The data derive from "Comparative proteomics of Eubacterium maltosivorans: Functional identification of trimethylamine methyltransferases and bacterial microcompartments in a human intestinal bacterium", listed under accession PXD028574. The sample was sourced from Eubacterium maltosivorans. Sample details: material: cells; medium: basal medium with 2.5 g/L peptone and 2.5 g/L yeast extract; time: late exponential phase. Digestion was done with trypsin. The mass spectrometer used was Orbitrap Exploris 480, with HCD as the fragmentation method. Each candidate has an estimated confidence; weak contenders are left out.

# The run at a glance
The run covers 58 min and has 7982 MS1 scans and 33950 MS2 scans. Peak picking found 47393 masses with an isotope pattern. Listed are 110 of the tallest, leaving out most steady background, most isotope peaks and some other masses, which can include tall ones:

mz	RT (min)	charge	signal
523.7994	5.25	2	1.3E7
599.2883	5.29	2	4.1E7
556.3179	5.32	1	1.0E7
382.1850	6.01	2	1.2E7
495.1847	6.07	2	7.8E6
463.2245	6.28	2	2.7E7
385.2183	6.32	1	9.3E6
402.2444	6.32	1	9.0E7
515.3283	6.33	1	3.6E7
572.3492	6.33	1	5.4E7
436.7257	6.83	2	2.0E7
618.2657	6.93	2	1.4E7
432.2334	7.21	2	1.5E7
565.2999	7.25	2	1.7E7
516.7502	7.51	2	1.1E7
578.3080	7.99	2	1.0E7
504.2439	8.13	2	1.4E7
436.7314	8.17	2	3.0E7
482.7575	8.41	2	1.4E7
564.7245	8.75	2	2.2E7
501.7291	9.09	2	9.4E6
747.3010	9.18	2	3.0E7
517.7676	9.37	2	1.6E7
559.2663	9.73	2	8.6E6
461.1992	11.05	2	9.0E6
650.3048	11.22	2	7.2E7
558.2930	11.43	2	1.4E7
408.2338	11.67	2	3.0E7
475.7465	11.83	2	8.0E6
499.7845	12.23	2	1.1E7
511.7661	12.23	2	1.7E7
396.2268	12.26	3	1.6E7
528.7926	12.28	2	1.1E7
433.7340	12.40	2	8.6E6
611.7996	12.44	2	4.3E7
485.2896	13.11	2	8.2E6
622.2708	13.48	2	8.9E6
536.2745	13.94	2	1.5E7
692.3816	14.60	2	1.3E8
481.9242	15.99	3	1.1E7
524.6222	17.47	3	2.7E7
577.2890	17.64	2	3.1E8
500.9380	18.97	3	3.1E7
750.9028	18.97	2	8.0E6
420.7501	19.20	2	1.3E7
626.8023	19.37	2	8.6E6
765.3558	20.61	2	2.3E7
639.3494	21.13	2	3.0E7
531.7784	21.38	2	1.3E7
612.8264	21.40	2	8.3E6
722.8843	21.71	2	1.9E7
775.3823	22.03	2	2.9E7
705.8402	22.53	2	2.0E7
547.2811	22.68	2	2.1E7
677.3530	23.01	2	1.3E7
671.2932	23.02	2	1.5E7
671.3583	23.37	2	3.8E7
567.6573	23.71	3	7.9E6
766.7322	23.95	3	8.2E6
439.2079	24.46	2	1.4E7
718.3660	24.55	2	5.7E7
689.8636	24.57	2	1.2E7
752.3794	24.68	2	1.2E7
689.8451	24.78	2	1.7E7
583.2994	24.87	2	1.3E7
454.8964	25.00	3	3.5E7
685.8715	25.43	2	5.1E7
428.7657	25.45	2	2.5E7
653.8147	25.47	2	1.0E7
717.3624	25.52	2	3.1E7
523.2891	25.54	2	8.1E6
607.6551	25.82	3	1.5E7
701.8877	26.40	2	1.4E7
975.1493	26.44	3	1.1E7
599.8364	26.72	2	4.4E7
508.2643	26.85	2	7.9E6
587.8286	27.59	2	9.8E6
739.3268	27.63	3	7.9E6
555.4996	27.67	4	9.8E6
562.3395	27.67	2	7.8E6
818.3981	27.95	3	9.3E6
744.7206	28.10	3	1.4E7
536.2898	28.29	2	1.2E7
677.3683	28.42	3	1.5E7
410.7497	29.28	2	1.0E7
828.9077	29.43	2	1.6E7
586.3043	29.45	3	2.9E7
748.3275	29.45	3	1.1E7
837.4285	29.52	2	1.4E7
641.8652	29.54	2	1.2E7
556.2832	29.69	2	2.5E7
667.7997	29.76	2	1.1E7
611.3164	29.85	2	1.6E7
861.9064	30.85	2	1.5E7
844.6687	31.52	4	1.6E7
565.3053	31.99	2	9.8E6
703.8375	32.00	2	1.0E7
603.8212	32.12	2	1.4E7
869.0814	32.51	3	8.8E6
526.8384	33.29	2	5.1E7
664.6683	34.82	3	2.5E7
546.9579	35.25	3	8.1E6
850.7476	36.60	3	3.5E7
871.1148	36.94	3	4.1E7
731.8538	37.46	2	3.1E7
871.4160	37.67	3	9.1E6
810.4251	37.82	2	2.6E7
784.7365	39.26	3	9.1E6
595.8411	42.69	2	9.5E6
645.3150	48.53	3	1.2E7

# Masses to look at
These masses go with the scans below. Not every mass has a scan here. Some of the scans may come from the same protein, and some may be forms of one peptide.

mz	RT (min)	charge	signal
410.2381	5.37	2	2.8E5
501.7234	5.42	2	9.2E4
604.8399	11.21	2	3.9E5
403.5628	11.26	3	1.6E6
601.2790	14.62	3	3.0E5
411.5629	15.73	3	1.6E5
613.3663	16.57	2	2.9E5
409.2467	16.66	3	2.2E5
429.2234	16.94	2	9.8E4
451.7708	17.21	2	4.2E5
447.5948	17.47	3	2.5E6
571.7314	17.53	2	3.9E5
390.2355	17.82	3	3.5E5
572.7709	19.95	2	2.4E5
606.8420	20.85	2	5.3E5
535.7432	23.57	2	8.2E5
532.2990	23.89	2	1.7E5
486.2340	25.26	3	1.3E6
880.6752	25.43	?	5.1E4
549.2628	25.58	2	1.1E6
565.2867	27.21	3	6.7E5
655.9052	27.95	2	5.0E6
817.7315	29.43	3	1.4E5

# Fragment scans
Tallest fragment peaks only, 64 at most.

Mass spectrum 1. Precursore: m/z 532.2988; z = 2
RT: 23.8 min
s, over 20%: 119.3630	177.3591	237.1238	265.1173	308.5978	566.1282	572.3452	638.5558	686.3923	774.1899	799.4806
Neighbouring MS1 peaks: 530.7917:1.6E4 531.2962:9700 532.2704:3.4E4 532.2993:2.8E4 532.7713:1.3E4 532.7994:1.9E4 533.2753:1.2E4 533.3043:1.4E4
Peak labels: 572.3452 [y5+] | 686.3923 [y6+] | 799.4806 [y7+] | 265.1173 [b2+] | 237.1238 [a2+]
Peptide candidates:
#1 TYINGILNR | 0.90
Source protein: Transcription antitermination protein NusB (nusB, A0A4P9CCK4)

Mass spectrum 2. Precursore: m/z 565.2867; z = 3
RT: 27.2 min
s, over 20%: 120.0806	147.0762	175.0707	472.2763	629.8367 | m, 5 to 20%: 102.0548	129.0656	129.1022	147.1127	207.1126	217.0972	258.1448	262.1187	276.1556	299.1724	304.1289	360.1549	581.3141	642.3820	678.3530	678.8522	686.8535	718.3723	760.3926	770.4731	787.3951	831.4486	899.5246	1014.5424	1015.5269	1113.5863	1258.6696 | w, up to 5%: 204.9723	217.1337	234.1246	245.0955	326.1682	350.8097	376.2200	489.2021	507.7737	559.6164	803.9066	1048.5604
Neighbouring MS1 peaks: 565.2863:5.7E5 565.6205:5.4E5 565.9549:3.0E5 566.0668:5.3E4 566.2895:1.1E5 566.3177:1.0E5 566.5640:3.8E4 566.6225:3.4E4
Peak labels: 147.1127 [y1+] | 276.1556 [y2+] | 472.2763 [y4+] | 642.3820 [y6+] | 770.4731 [y7+] | 899.5246 [y8+] | 1014.5424 [y9+] | 507.7737 [y9++] | 581.3141 [y10++] | 1258.6696 [y11+] | 629.8367 [y11++] | 686.8535 [y12++] | 760.3926 [y13++] | 803.9066 [y14++] | 175.0707 [b2+] | 129.1022 [y1-H2O+] | 258.1448 [y2-H2O+] | 678.3530 [y12-NH3++] | 304.1289 [b3-H2O+] | 147.0762 [a2+] | 559.6164 [prec-NH3+++] | 234.1246 [int FN-CO] | 262.1187 [int FN] | 326.1682 [int PVE] | 360.1549 [int PFD] | 102.0548 [E immonium] | 120.0806 [F immonium] | 678.8522 [y12-NH3++ isotope]
Peptide candidates:
#1 SSFNPFDEKGIPVEK | 0.99
Source protein: Ferritin-like domain-containing protein (CPZ25_010205, A0A4P9C889)

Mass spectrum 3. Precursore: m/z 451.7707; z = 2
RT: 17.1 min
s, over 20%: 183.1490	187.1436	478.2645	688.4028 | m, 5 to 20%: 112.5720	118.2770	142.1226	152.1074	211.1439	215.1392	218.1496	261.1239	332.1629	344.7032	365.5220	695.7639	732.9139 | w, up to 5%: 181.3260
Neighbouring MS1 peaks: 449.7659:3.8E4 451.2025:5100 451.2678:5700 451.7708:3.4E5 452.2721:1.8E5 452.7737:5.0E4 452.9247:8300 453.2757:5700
Peak labels: 218.1496 [y2+] | 478.2645 [y4+] | 688.4028 [y6+] | 344.7032 [y6++] | 215.1392 [b2+] | 187.1436 [a2+] | 183.1490 [int PI-CO] | 211.1439 [int PI] | 261.1239 [int PY] | 332.1629 [int PYA]
Peptide candidates:
#1 LTPIPYAK | 0.90
Source protein: Ferritin-like domain-containing protein (CPZ25_010205, A0A4P9C889)

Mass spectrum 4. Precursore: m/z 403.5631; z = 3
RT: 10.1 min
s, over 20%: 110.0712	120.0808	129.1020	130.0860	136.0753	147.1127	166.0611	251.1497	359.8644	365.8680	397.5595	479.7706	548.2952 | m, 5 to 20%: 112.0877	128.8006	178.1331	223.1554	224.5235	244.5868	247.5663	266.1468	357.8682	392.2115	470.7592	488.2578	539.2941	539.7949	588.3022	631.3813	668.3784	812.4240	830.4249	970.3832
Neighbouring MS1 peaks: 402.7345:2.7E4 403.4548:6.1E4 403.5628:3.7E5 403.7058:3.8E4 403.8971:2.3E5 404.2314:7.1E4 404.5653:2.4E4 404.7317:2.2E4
Peak labels: 147.1127 [y1+] | 588.3022 [y6+] | 479.7706 [y9++] | 548.2952 [y10++] | 365.8680 [y10+++] | 251.1497 [b2+] | 129.1020 [y1-H2O+] | 130.0860 [y1-NH3+] | 470.7592 [y9-H2O++] | 539.2941 [y10-H2O++] | 539.7949 [y10-NH3++] | 223.1554 [a2+] | 397.5595 [prec-H2O+++] | 110.0712 [H immonium] | 112.0877 [R-NH3 immonium]
Peptide candidates:
#1 LHTLRPAEGSK | 0.90
Source protein: Large ribosomal subunit protein uL15 (rplO, A0A4P9C8A2)

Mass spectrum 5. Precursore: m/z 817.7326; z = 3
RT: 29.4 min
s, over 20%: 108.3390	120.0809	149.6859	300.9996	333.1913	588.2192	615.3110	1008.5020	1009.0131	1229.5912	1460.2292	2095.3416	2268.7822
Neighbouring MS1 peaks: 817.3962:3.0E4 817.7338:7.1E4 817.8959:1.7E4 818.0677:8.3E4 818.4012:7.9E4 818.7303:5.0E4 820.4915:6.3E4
Peak labels: 333.1913 [y2+] | 615.3110 [y10++] | 1008.5020 [y17++] | 120.0809 [F immonium]
Peptide candidates:
#1 SSFNPFDEKGIPVEKQAEDWK | 0.60
#2 none of these | 0.40
Source protein: Ferritin-like domain-containing protein (CPZ25_010205, A0A4P9C889), if the peptide is right

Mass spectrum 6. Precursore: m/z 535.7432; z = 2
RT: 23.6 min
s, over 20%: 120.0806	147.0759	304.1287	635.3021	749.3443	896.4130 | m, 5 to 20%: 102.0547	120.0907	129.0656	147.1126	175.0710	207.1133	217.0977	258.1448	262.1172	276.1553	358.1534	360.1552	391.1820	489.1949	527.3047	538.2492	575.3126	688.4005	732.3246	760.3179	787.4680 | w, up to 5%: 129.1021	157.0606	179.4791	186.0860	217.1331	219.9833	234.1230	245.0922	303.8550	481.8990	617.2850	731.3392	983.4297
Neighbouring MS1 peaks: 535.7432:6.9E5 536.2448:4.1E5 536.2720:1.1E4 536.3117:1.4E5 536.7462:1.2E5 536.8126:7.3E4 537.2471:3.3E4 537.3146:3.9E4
Against scan 2, this peptide measures about 623.37 Da lighter. The peaks in common include scan 2's b2+, y1+ and y2+. Moved by the same mass: scan 2's y9+ to 391.1820 (y3+ here), y11+ to 635.3021 (y5+ here).
Peak labels: 147.1126 [y1+] | 276.1553 [y2+] | 391.1820 [y3+] | 538.2492 [y4+] | 635.3021 [y5+] | 749.3443 [y6+] | 896.4130 [y7+] | 175.0710 [b2+] | 129.1021 [y1-H2O+] | 258.1448 [y2-H2O+] | 731.3392 [y6-H2O+] | 732.3246 [y6-NH3+] | 157.0606 [b2-H2O+] | 304.1287 [b3-H2O+] | 147.0759 [a2+] | 234.1230 [int FN-CO] | 262.1172 [int FN] | 360.1552 [int PFD] | 489.1949 [int PFDE] | 102.0547 [E immonium] | 120.0806 [F immonium]
Peptide candidates:
#1 SSFNPFDEK | 0.99
Source protein: Ferritin-like domain-containing protein (CPZ25_010205, A0A4P9C889)

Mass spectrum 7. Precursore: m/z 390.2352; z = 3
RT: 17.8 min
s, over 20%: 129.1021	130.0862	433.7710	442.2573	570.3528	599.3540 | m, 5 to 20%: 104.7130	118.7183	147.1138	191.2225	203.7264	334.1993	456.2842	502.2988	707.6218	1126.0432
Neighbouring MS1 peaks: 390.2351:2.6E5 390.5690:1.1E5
Peak labels: 147.1138 [y1+] | 502.2988 [y4+] | 599.3540 [y5+] | 442.2573 [b3+] | 570.3528 [b4+] | 129.1021 [y1-H2O+] | 130.0862 [y1-NH3+]
Peptide candidates:
#1 RVWKPNLQK | 0.98
Source protein: Large ribosomal subunit protein bL28 (rpmB, A0A4P9C6C1)

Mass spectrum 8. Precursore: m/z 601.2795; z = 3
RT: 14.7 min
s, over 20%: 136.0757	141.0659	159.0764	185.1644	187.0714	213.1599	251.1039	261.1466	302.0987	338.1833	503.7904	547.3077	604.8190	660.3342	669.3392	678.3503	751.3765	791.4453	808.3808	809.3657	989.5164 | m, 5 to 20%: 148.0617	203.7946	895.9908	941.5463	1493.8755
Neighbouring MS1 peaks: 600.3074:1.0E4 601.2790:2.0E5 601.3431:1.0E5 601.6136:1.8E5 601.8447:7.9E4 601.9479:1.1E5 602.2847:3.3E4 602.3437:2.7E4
Peak labels: 338.1833 [y2+] | 678.3503 [y5+] | 791.4453 [y6+] | 503.7904 [y8++] | 547.3077 [y9++] | 604.8190 [y10++] | 669.3392 [y11++] | 808.3808 [y13++] | 187.0714 [b2+] | 302.0987 [b3+] | 159.0764 [a2+] | 136.0757 [Y immonium]
Peptide candidates:
#1 GEDYEDSSKLPKDYR | 0.99
Source protein: Ferritin-like domain-containing protein (CPZ25_010205, A0A4P9C889)

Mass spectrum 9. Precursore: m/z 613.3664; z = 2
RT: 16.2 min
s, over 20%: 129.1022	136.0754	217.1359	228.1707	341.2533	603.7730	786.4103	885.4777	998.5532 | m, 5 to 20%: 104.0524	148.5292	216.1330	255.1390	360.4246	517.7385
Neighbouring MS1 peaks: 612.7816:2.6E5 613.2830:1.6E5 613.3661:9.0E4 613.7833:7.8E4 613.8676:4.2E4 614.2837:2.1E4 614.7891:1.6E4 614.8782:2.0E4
Peak labels: 786.4103 [y7+] | 885.4777 [y8+] | 998.5532 [y9+] | 228.1707 [b2+] | 341.2533 [b3+]
Peptide candidates:
#1 VKIVLDGTPQR | 0.90
Source protein: Large ribosomal subunit protein bL28 (rpmB, A0A4P9C6C1)

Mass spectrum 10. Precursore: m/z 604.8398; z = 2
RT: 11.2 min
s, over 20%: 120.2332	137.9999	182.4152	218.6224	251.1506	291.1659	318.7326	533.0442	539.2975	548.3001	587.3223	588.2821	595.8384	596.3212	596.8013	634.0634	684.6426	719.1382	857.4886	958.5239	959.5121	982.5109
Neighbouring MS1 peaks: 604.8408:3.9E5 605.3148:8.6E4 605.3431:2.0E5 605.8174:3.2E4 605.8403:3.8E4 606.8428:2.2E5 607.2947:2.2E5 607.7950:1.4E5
Peak labels: 291.1659 [y3+] | 857.4886 [y8+] | 958.5239 [y9+] | 548.3001 [y10++] | 251.1506 [b2+] | 539.2975 [y10-H2O++] | 595.8384 [prec-H2O++] | 596.3212 [prec-NH3++]
Peptide candidates:
#1 LHTLRPAEGSK | 0.90
Source protein: Large ribosomal subunit protein uL15 (rplO, A0A4P9C8A2)

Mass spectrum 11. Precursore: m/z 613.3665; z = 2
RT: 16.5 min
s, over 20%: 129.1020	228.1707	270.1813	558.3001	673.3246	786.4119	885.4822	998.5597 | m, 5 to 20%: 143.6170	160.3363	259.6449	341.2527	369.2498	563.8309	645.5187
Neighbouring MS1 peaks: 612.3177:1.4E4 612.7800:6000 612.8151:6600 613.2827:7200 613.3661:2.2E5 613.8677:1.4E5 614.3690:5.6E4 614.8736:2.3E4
The same precursor as scan 9 and at about the same time. Recurring here: that scan's b2+, b3+, y7+, y8+ and y9+.
Peak labels: 558.3001 [y5+] | 673.3246 [y6+] | 786.4119 [y7+] | 885.4822 [y8+] | 998.5597 [y9+] | 563.8309 [y10++] | 228.1707 [b2+] | 341.2527 [b3+]
Peptide candidates:
#1 VKIVLDGTPQR | 0.99
Source protein: Large ribosomal subunit protein bL28 (rpmB, A0A4P9C6C1)

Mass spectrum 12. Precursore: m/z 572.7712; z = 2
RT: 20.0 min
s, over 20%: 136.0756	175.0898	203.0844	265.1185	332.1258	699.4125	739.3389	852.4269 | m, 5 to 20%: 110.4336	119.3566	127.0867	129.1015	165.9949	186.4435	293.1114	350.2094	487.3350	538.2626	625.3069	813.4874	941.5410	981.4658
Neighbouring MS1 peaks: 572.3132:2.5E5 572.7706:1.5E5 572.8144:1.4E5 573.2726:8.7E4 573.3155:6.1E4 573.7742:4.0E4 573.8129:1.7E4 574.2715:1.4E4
Peak labels: 538.2626 [y4+] | 625.3069 [y5+] | 739.3389 [y6+] | 852.4269 [y7+] | 981.4658 [y8+] | 293.1114 [b2+] | 129.1015 [y1-H2O+] | 265.1185 [a2+] | 136.0756 [Y immonium]
Peptide candidates:
#1 YEINSPYMK | 0.99
Source protein: Vitamin B12-dependent ribonucleotide reductase (CPZ25_002855, A0A4P9C4M6)
Looks chimeric with: AMEIPDAIRK (2+, m/z 572.31): 203.0844 [b2+] | 332.1258 [b3+] | 487.3350 [y4+] | 699.4125 [y6+] | 941.5410 [y8+]

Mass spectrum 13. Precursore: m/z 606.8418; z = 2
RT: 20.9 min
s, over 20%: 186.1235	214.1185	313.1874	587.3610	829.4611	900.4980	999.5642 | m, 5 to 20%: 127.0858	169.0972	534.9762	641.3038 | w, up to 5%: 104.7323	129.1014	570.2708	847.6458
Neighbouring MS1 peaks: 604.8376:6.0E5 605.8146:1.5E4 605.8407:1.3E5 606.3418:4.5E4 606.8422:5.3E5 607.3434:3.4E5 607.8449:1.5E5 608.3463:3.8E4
Peak labels: 587.3610 [y5+] | 829.4611 [y8+] | 900.4980 [y9+] | 999.5642 [y10+] | 214.1185 [b2+] | 313.1874 [b3+] | 129.1014 [y1-H2O+] | 186.1235 [a2+]
Peptide candidates:
#1 NVVAGANPMVLK | 0.90
Source protein: Chaperonin GroEL (groL, A0A4P9CBZ7)

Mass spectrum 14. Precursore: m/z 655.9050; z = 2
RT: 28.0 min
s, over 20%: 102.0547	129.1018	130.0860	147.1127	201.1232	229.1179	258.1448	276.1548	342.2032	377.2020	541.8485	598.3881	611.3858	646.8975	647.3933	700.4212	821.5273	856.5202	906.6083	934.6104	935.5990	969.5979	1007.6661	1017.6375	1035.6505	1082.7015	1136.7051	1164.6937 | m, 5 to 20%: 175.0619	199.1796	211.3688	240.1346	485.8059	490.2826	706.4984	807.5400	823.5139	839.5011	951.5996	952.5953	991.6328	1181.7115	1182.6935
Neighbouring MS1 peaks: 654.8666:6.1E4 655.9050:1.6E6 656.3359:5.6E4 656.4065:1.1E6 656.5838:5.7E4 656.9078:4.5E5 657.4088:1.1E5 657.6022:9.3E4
Peak labels: 147.1127 [y1+] | 276.1548 [y2+] | 377.2020 [y3+] | 490.2826 [y4+] | 700.4212 [y6+] | 856.5202 [y7+] | 969.5979 [y8+] | 1082.7015 [y9+] | 541.8485 [y9++] | 598.3881 [y10++] | 229.1179 [b2+] | 342.2032 [b3+] | 611.3858 [b5+] | 821.5273 [b7+] | 934.6104 [b8+] | 1035.6505 [b9+] | 1164.6937 [b10+] | 129.1018 [y1-H2O+] | 130.0860 [y1-NH3+] | 258.1448 [y2-H2O+] | 839.5011 [y7-NH3+] | 951.5996 [y8-H2O+] | 952.5953 [y8-NH3+] | 1017.6375 [b9-H2O+] | 201.1232 [a2+] | 906.6083 [a8+] | 1136.7051 [a10+] | 646.8975 [prec-H2O++] | 647.3933 [prec-NH3++] | 102.0547 [E immonium]
Peptide candidates:
#1 DIIIRPLITEK | 0.99
Source protein: Large ribosomal subunit protein uL23 (rplW, A0A4P9C8C2)

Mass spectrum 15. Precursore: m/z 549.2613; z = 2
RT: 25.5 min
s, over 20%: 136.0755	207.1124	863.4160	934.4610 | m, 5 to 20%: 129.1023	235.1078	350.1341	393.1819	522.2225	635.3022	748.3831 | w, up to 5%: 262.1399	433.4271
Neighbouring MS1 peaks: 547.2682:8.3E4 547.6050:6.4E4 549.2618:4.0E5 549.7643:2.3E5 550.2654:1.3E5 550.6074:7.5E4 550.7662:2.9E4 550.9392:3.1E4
Peak labels: 262.1399 [y2+] | 393.1819 [y3+] | 522.2225 [y4+] | 635.3022 [y5+] | 748.3831 [y6+] | 863.4160 [y7+] | 934.4610 [y8+] | 235.1078 [b2+] | 350.1341 [b3+] | 129.1023 [y1-H2O+] | 207.1124 [a2+] | 136.0755 [Y immonium]
Peptide candidates:
#1 YADLLEMDK | 0.99
Source protein: Ferritin-like domain-containing protein (CPZ25_010205, A0A4P9C889)

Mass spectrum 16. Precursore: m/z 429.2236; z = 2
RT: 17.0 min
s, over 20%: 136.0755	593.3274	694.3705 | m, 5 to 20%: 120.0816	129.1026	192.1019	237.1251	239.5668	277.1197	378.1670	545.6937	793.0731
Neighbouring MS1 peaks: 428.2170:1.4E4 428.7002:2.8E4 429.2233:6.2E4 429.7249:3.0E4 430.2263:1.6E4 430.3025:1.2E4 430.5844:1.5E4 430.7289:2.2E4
Peak labels: 593.3274 [y5+] | 694.3705 [y6+] | 129.1026 [y1-H2O+] | 237.1251 [a2+] | 277.1197 [int FE] | 378.1670 [int TFE] | 120.0816 [F immonium] | 136.0755 [Y immonium]
Peptide candidates:
#1 YTFEVAK | 0.90
Source protein: Large ribosomal subunit protein uL23 (rplW, A0A4P9C8C2)

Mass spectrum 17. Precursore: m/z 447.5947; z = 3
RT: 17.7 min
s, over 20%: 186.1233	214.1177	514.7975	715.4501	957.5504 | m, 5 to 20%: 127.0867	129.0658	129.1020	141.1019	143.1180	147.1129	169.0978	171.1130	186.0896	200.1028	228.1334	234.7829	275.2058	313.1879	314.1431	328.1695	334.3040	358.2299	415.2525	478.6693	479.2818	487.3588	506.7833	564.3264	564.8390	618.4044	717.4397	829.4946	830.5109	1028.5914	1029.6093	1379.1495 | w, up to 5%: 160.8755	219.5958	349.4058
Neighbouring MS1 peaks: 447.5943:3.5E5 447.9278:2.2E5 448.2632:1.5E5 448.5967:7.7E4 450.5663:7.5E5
Relative to scan 13, the neutral mass is about 128.09 Da heavier. Shared peaks include that scan's b2+ and b3+. Moved by the same mass: that scan's y5+ to 715.4501 (y6+ here), y8+ to 957.5504 (y9+ here), y9+ to 1028.5914 (y10+ here).
Peak labels: 147.1129 [y1+] | 275.2058 [y2+] | 487.3588 [y4+] | 618.4044 [y5+] | 715.4501 [y6+] | 358.2299 [y6++] | 829.4946 [y7+] | 415.2525 [y7++] | 957.5504 [y9+] | 479.2818 [y9++] | 1028.5914 [y10+] | 514.7975 [y10++] | 564.3264 [y11++] | 214.1177 [b2+] | 313.1879 [b3+] | 129.1020 [y1-H2O+] | 186.1233 [a2+] | 129.0658 [int AG] | 143.1180 [int VA-CO] | 171.1130 [int VA] | 200.1028 [int AGA] | 228.1334 [int VAG] | 314.1431 [int AGAN] | 328.1695 [int PMV]
Peptide candidates:
#1 NVVAGANPMVLKK | 0.99
Source protein: Chaperonin GroEL (groL, A0A4P9CBZ7)

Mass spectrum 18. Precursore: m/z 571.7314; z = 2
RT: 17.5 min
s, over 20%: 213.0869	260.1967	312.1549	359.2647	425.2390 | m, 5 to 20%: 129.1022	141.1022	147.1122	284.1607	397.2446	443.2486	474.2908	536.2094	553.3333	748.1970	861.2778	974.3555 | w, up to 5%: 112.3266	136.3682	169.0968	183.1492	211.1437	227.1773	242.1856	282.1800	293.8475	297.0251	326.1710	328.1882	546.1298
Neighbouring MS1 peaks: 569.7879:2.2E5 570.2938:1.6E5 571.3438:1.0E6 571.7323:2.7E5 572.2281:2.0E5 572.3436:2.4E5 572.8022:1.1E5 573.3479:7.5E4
Peak labels: no assignments
Peptide candidates: unassigned

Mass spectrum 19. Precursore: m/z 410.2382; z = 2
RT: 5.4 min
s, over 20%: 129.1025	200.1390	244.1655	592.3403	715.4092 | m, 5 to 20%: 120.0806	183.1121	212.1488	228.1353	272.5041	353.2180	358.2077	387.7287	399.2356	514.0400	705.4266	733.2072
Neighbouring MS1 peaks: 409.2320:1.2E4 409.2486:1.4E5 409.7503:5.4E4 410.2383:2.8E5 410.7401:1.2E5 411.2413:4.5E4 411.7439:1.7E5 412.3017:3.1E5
Peak labels: 244.1655 [y2+] | 592.3403 [y5+] | 705.4266 [y6+] | 353.2180 [y6++] | 228.1353 [b2+] | 129.1025 [y1-H2O+] | 200.1390 [a2+]
Peptide candidates:
#1 NLGYKPK | 0.60
#2 none of these | 0.40
Source protein: Vitamin B12-dependent ribonucleotide reductase (CPZ25_002855, A0A4P9C4M6), if the peptide is right

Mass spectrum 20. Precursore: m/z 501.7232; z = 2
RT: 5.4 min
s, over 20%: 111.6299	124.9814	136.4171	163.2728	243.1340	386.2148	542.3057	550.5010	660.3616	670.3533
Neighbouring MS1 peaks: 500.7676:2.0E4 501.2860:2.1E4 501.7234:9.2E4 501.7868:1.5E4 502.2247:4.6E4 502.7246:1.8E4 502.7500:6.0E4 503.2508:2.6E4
Peak labels: 386.2148 [y3+] | 542.3057 [y5+] | 670.3533 [y6+]
Peptide candidates:
#1 DCNQGVPNR | 0.90
Source protein: Vitamin B12-dependent ribonucleotide reductase (CPZ25_002855, A0A4P9C4M6)

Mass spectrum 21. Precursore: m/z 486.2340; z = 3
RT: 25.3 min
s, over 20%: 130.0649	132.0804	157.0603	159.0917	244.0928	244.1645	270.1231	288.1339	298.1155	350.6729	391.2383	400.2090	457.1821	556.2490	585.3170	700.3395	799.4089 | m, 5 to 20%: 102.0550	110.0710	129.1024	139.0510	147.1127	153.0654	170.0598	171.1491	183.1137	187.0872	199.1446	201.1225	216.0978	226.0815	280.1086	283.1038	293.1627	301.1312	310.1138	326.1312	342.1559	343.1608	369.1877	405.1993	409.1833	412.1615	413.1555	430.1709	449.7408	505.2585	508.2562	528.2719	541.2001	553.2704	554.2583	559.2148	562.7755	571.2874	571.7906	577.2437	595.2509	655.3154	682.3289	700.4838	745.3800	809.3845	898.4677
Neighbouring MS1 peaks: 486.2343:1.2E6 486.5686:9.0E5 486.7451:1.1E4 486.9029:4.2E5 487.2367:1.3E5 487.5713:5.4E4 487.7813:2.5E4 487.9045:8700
Peak labels: 147.1127 [y1+] | 244.1645 [y2+] | 391.2383 [y3+] | 585.3170 [y5+] | 293.1627 [y5++] | 700.3395 [y6+] | 350.6729 [y6++] | 799.4089 [y7+] | 400.2090 [y7++] | 898.4677 [y8+] | 449.7408 [y8++] | 571.2874 [y10++] | 430.1709 [b3+] | 559.2148 [b4+] | 129.1024 [y1-H2O+] | 682.3289 [y6-H2O+] | 342.1559 [y6-NH3++] | 505.2585 [y9-H2O++] | 562.7755 [y10-NH3++] | 655.3154 [y11-H2O++] | 298.1155 [b2-H2O+] | 412.1615 [b3-H2O+] | 541.2001 [b4-H2O+] | 102.0550 [a1+] | 288.1339 [a2+] | 171.1491 [int VV-CO] | 199.1446 [int VV] | 216.0978 [int NE-CO] | 226.0815 [int NE-H2O] | 244.0928 [int NE] | 301.1312 [int WN] | 310.1138 [int DGH] | 343.1608 [int NEV] | 409.1833 [int VDGH] | 457.1821 [int DGHF] | 110.0710 [H immonium] | 159.0917 [W immonium] | 571.7906 [y10++ isotope]
Peptide candidates:
#1 EWNEVVDGHFPK | 0.99
Source protein: Ferritin-like domain-containing protein (CPZ25_010205, A0A4P9C889)

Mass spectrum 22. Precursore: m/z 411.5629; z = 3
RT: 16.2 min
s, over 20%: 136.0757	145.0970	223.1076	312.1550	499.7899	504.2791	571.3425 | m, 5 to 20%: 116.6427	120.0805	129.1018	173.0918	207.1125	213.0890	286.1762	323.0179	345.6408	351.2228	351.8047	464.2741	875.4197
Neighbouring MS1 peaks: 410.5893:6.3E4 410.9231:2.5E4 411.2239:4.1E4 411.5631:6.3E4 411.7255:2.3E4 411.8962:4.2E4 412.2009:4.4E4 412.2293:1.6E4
Peak labels: 351.2228 [y6++] | 464.2741 [y8++] | 499.7899 [y9++] | 207.1125 [a2+] | 136.0757 [Y immonium]
Peptide candidates:
#1 AYAPEAVSLRR | 0.90
Source protein: Amidohydrolase (CPZ25_020435, A0A4P9CD79)

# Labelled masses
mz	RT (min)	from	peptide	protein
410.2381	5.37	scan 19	NLGYKPK (uncertain)	Vitamin B12-dependent ribonucleotide reductase (A0A4P9C4M6), if the peptide is right
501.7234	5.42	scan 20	DCNQGVPNR	Vitamin B12-dependent ribonucleotide reductase (A0A4P9C4M6)
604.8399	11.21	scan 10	LHTLRPAEGSK	rplO
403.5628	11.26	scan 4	LHTLRPAEGSK	rplO
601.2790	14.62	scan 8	GEDYEDSSKLPKDYR	Ferritin-like domain-containing protein (A0A4P9C889)
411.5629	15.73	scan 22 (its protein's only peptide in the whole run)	AYAPEAVSLRR	Amidohydrolase (A0A4P9CD79) (rests on one peptide)
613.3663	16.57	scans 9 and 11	VKIVLDGTPQR	rpmB
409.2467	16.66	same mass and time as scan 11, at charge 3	VKIVLDGTPQR	rpmB
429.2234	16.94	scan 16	YTFEVAK	rplW
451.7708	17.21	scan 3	LTPIPYAK	Ferritin-like domain-containing protein (A0A4P9C889)
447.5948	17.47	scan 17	NVVAGANPMVLKK	groL
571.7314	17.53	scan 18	unlabelled	-
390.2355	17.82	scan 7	RVWKPNLQK	rpmB
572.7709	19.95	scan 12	YEINSPYMK	Vitamin B12-dependent ribonucleotide reductase (A0A4P9C4M6)
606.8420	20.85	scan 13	NVVAGANPMVLK	groL
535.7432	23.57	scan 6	SSFNPFDEK	Ferritin-like domain-containing protein (A0A4P9C889)
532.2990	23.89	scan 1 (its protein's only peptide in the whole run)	TYINGILNR	nusB (rests on one peptide)
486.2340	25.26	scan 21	EWNEVVDGHFPK	Ferritin-like domain-containing protein (A0A4P9C889)
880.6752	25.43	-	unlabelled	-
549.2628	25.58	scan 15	YADLLEMDK	Ferritin-like domain-containing protein (A0A4P9C889)
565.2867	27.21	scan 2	SSFNPFDEKGIPVEK	Ferritin-like domain-containing protein (A0A4P9C889)
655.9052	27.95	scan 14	DIIIRPLITEK	rplW
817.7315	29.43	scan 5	SSFNPFDEKGIPVEKQAEDWK (uncertain)	Ferritin-like domain-containing protein (A0A4P9C889), if the peptide is right

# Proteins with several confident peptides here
- Scans 2, 3, 6, 8, 15 and 21: 6 peptides of Ferritin-like domain-containing protein (CPZ25_010205, A0A4P9C889). These scans cover residues 2-16, 24-31, 141-149, 307-318 and 343-357 of its 412 residues. Scan 5 may belong here too.
- Scans 7, 9 and 11: 2 peptides of Large ribosomal subunit protein bL28 (rpmB, A0A4P9C6C1). These scans cover residues 27-46 of its 62 residues.
- Scans 12 and 20: 2 peptides of Vitamin B12-dependent ribonucleotide reductase (CPZ25_002855, A0A4P9C4M6). These scans cover residues 525-533 and 787-795 of its 979 residues. Scan 19 may belong here too.
- Scans 13 and 17: 2 peptides of Chaperonin GroEL (groL, A0A4P9CBZ7). These scans cover residues 105-117 of its 542 residues.
- Scans 14 and 16: 2 peptides of Large ribosomal subunit protein uL23 (rplW, A0A4P9C8C2). These scans cover residues 6-16 and 26-32 of its 96 residues.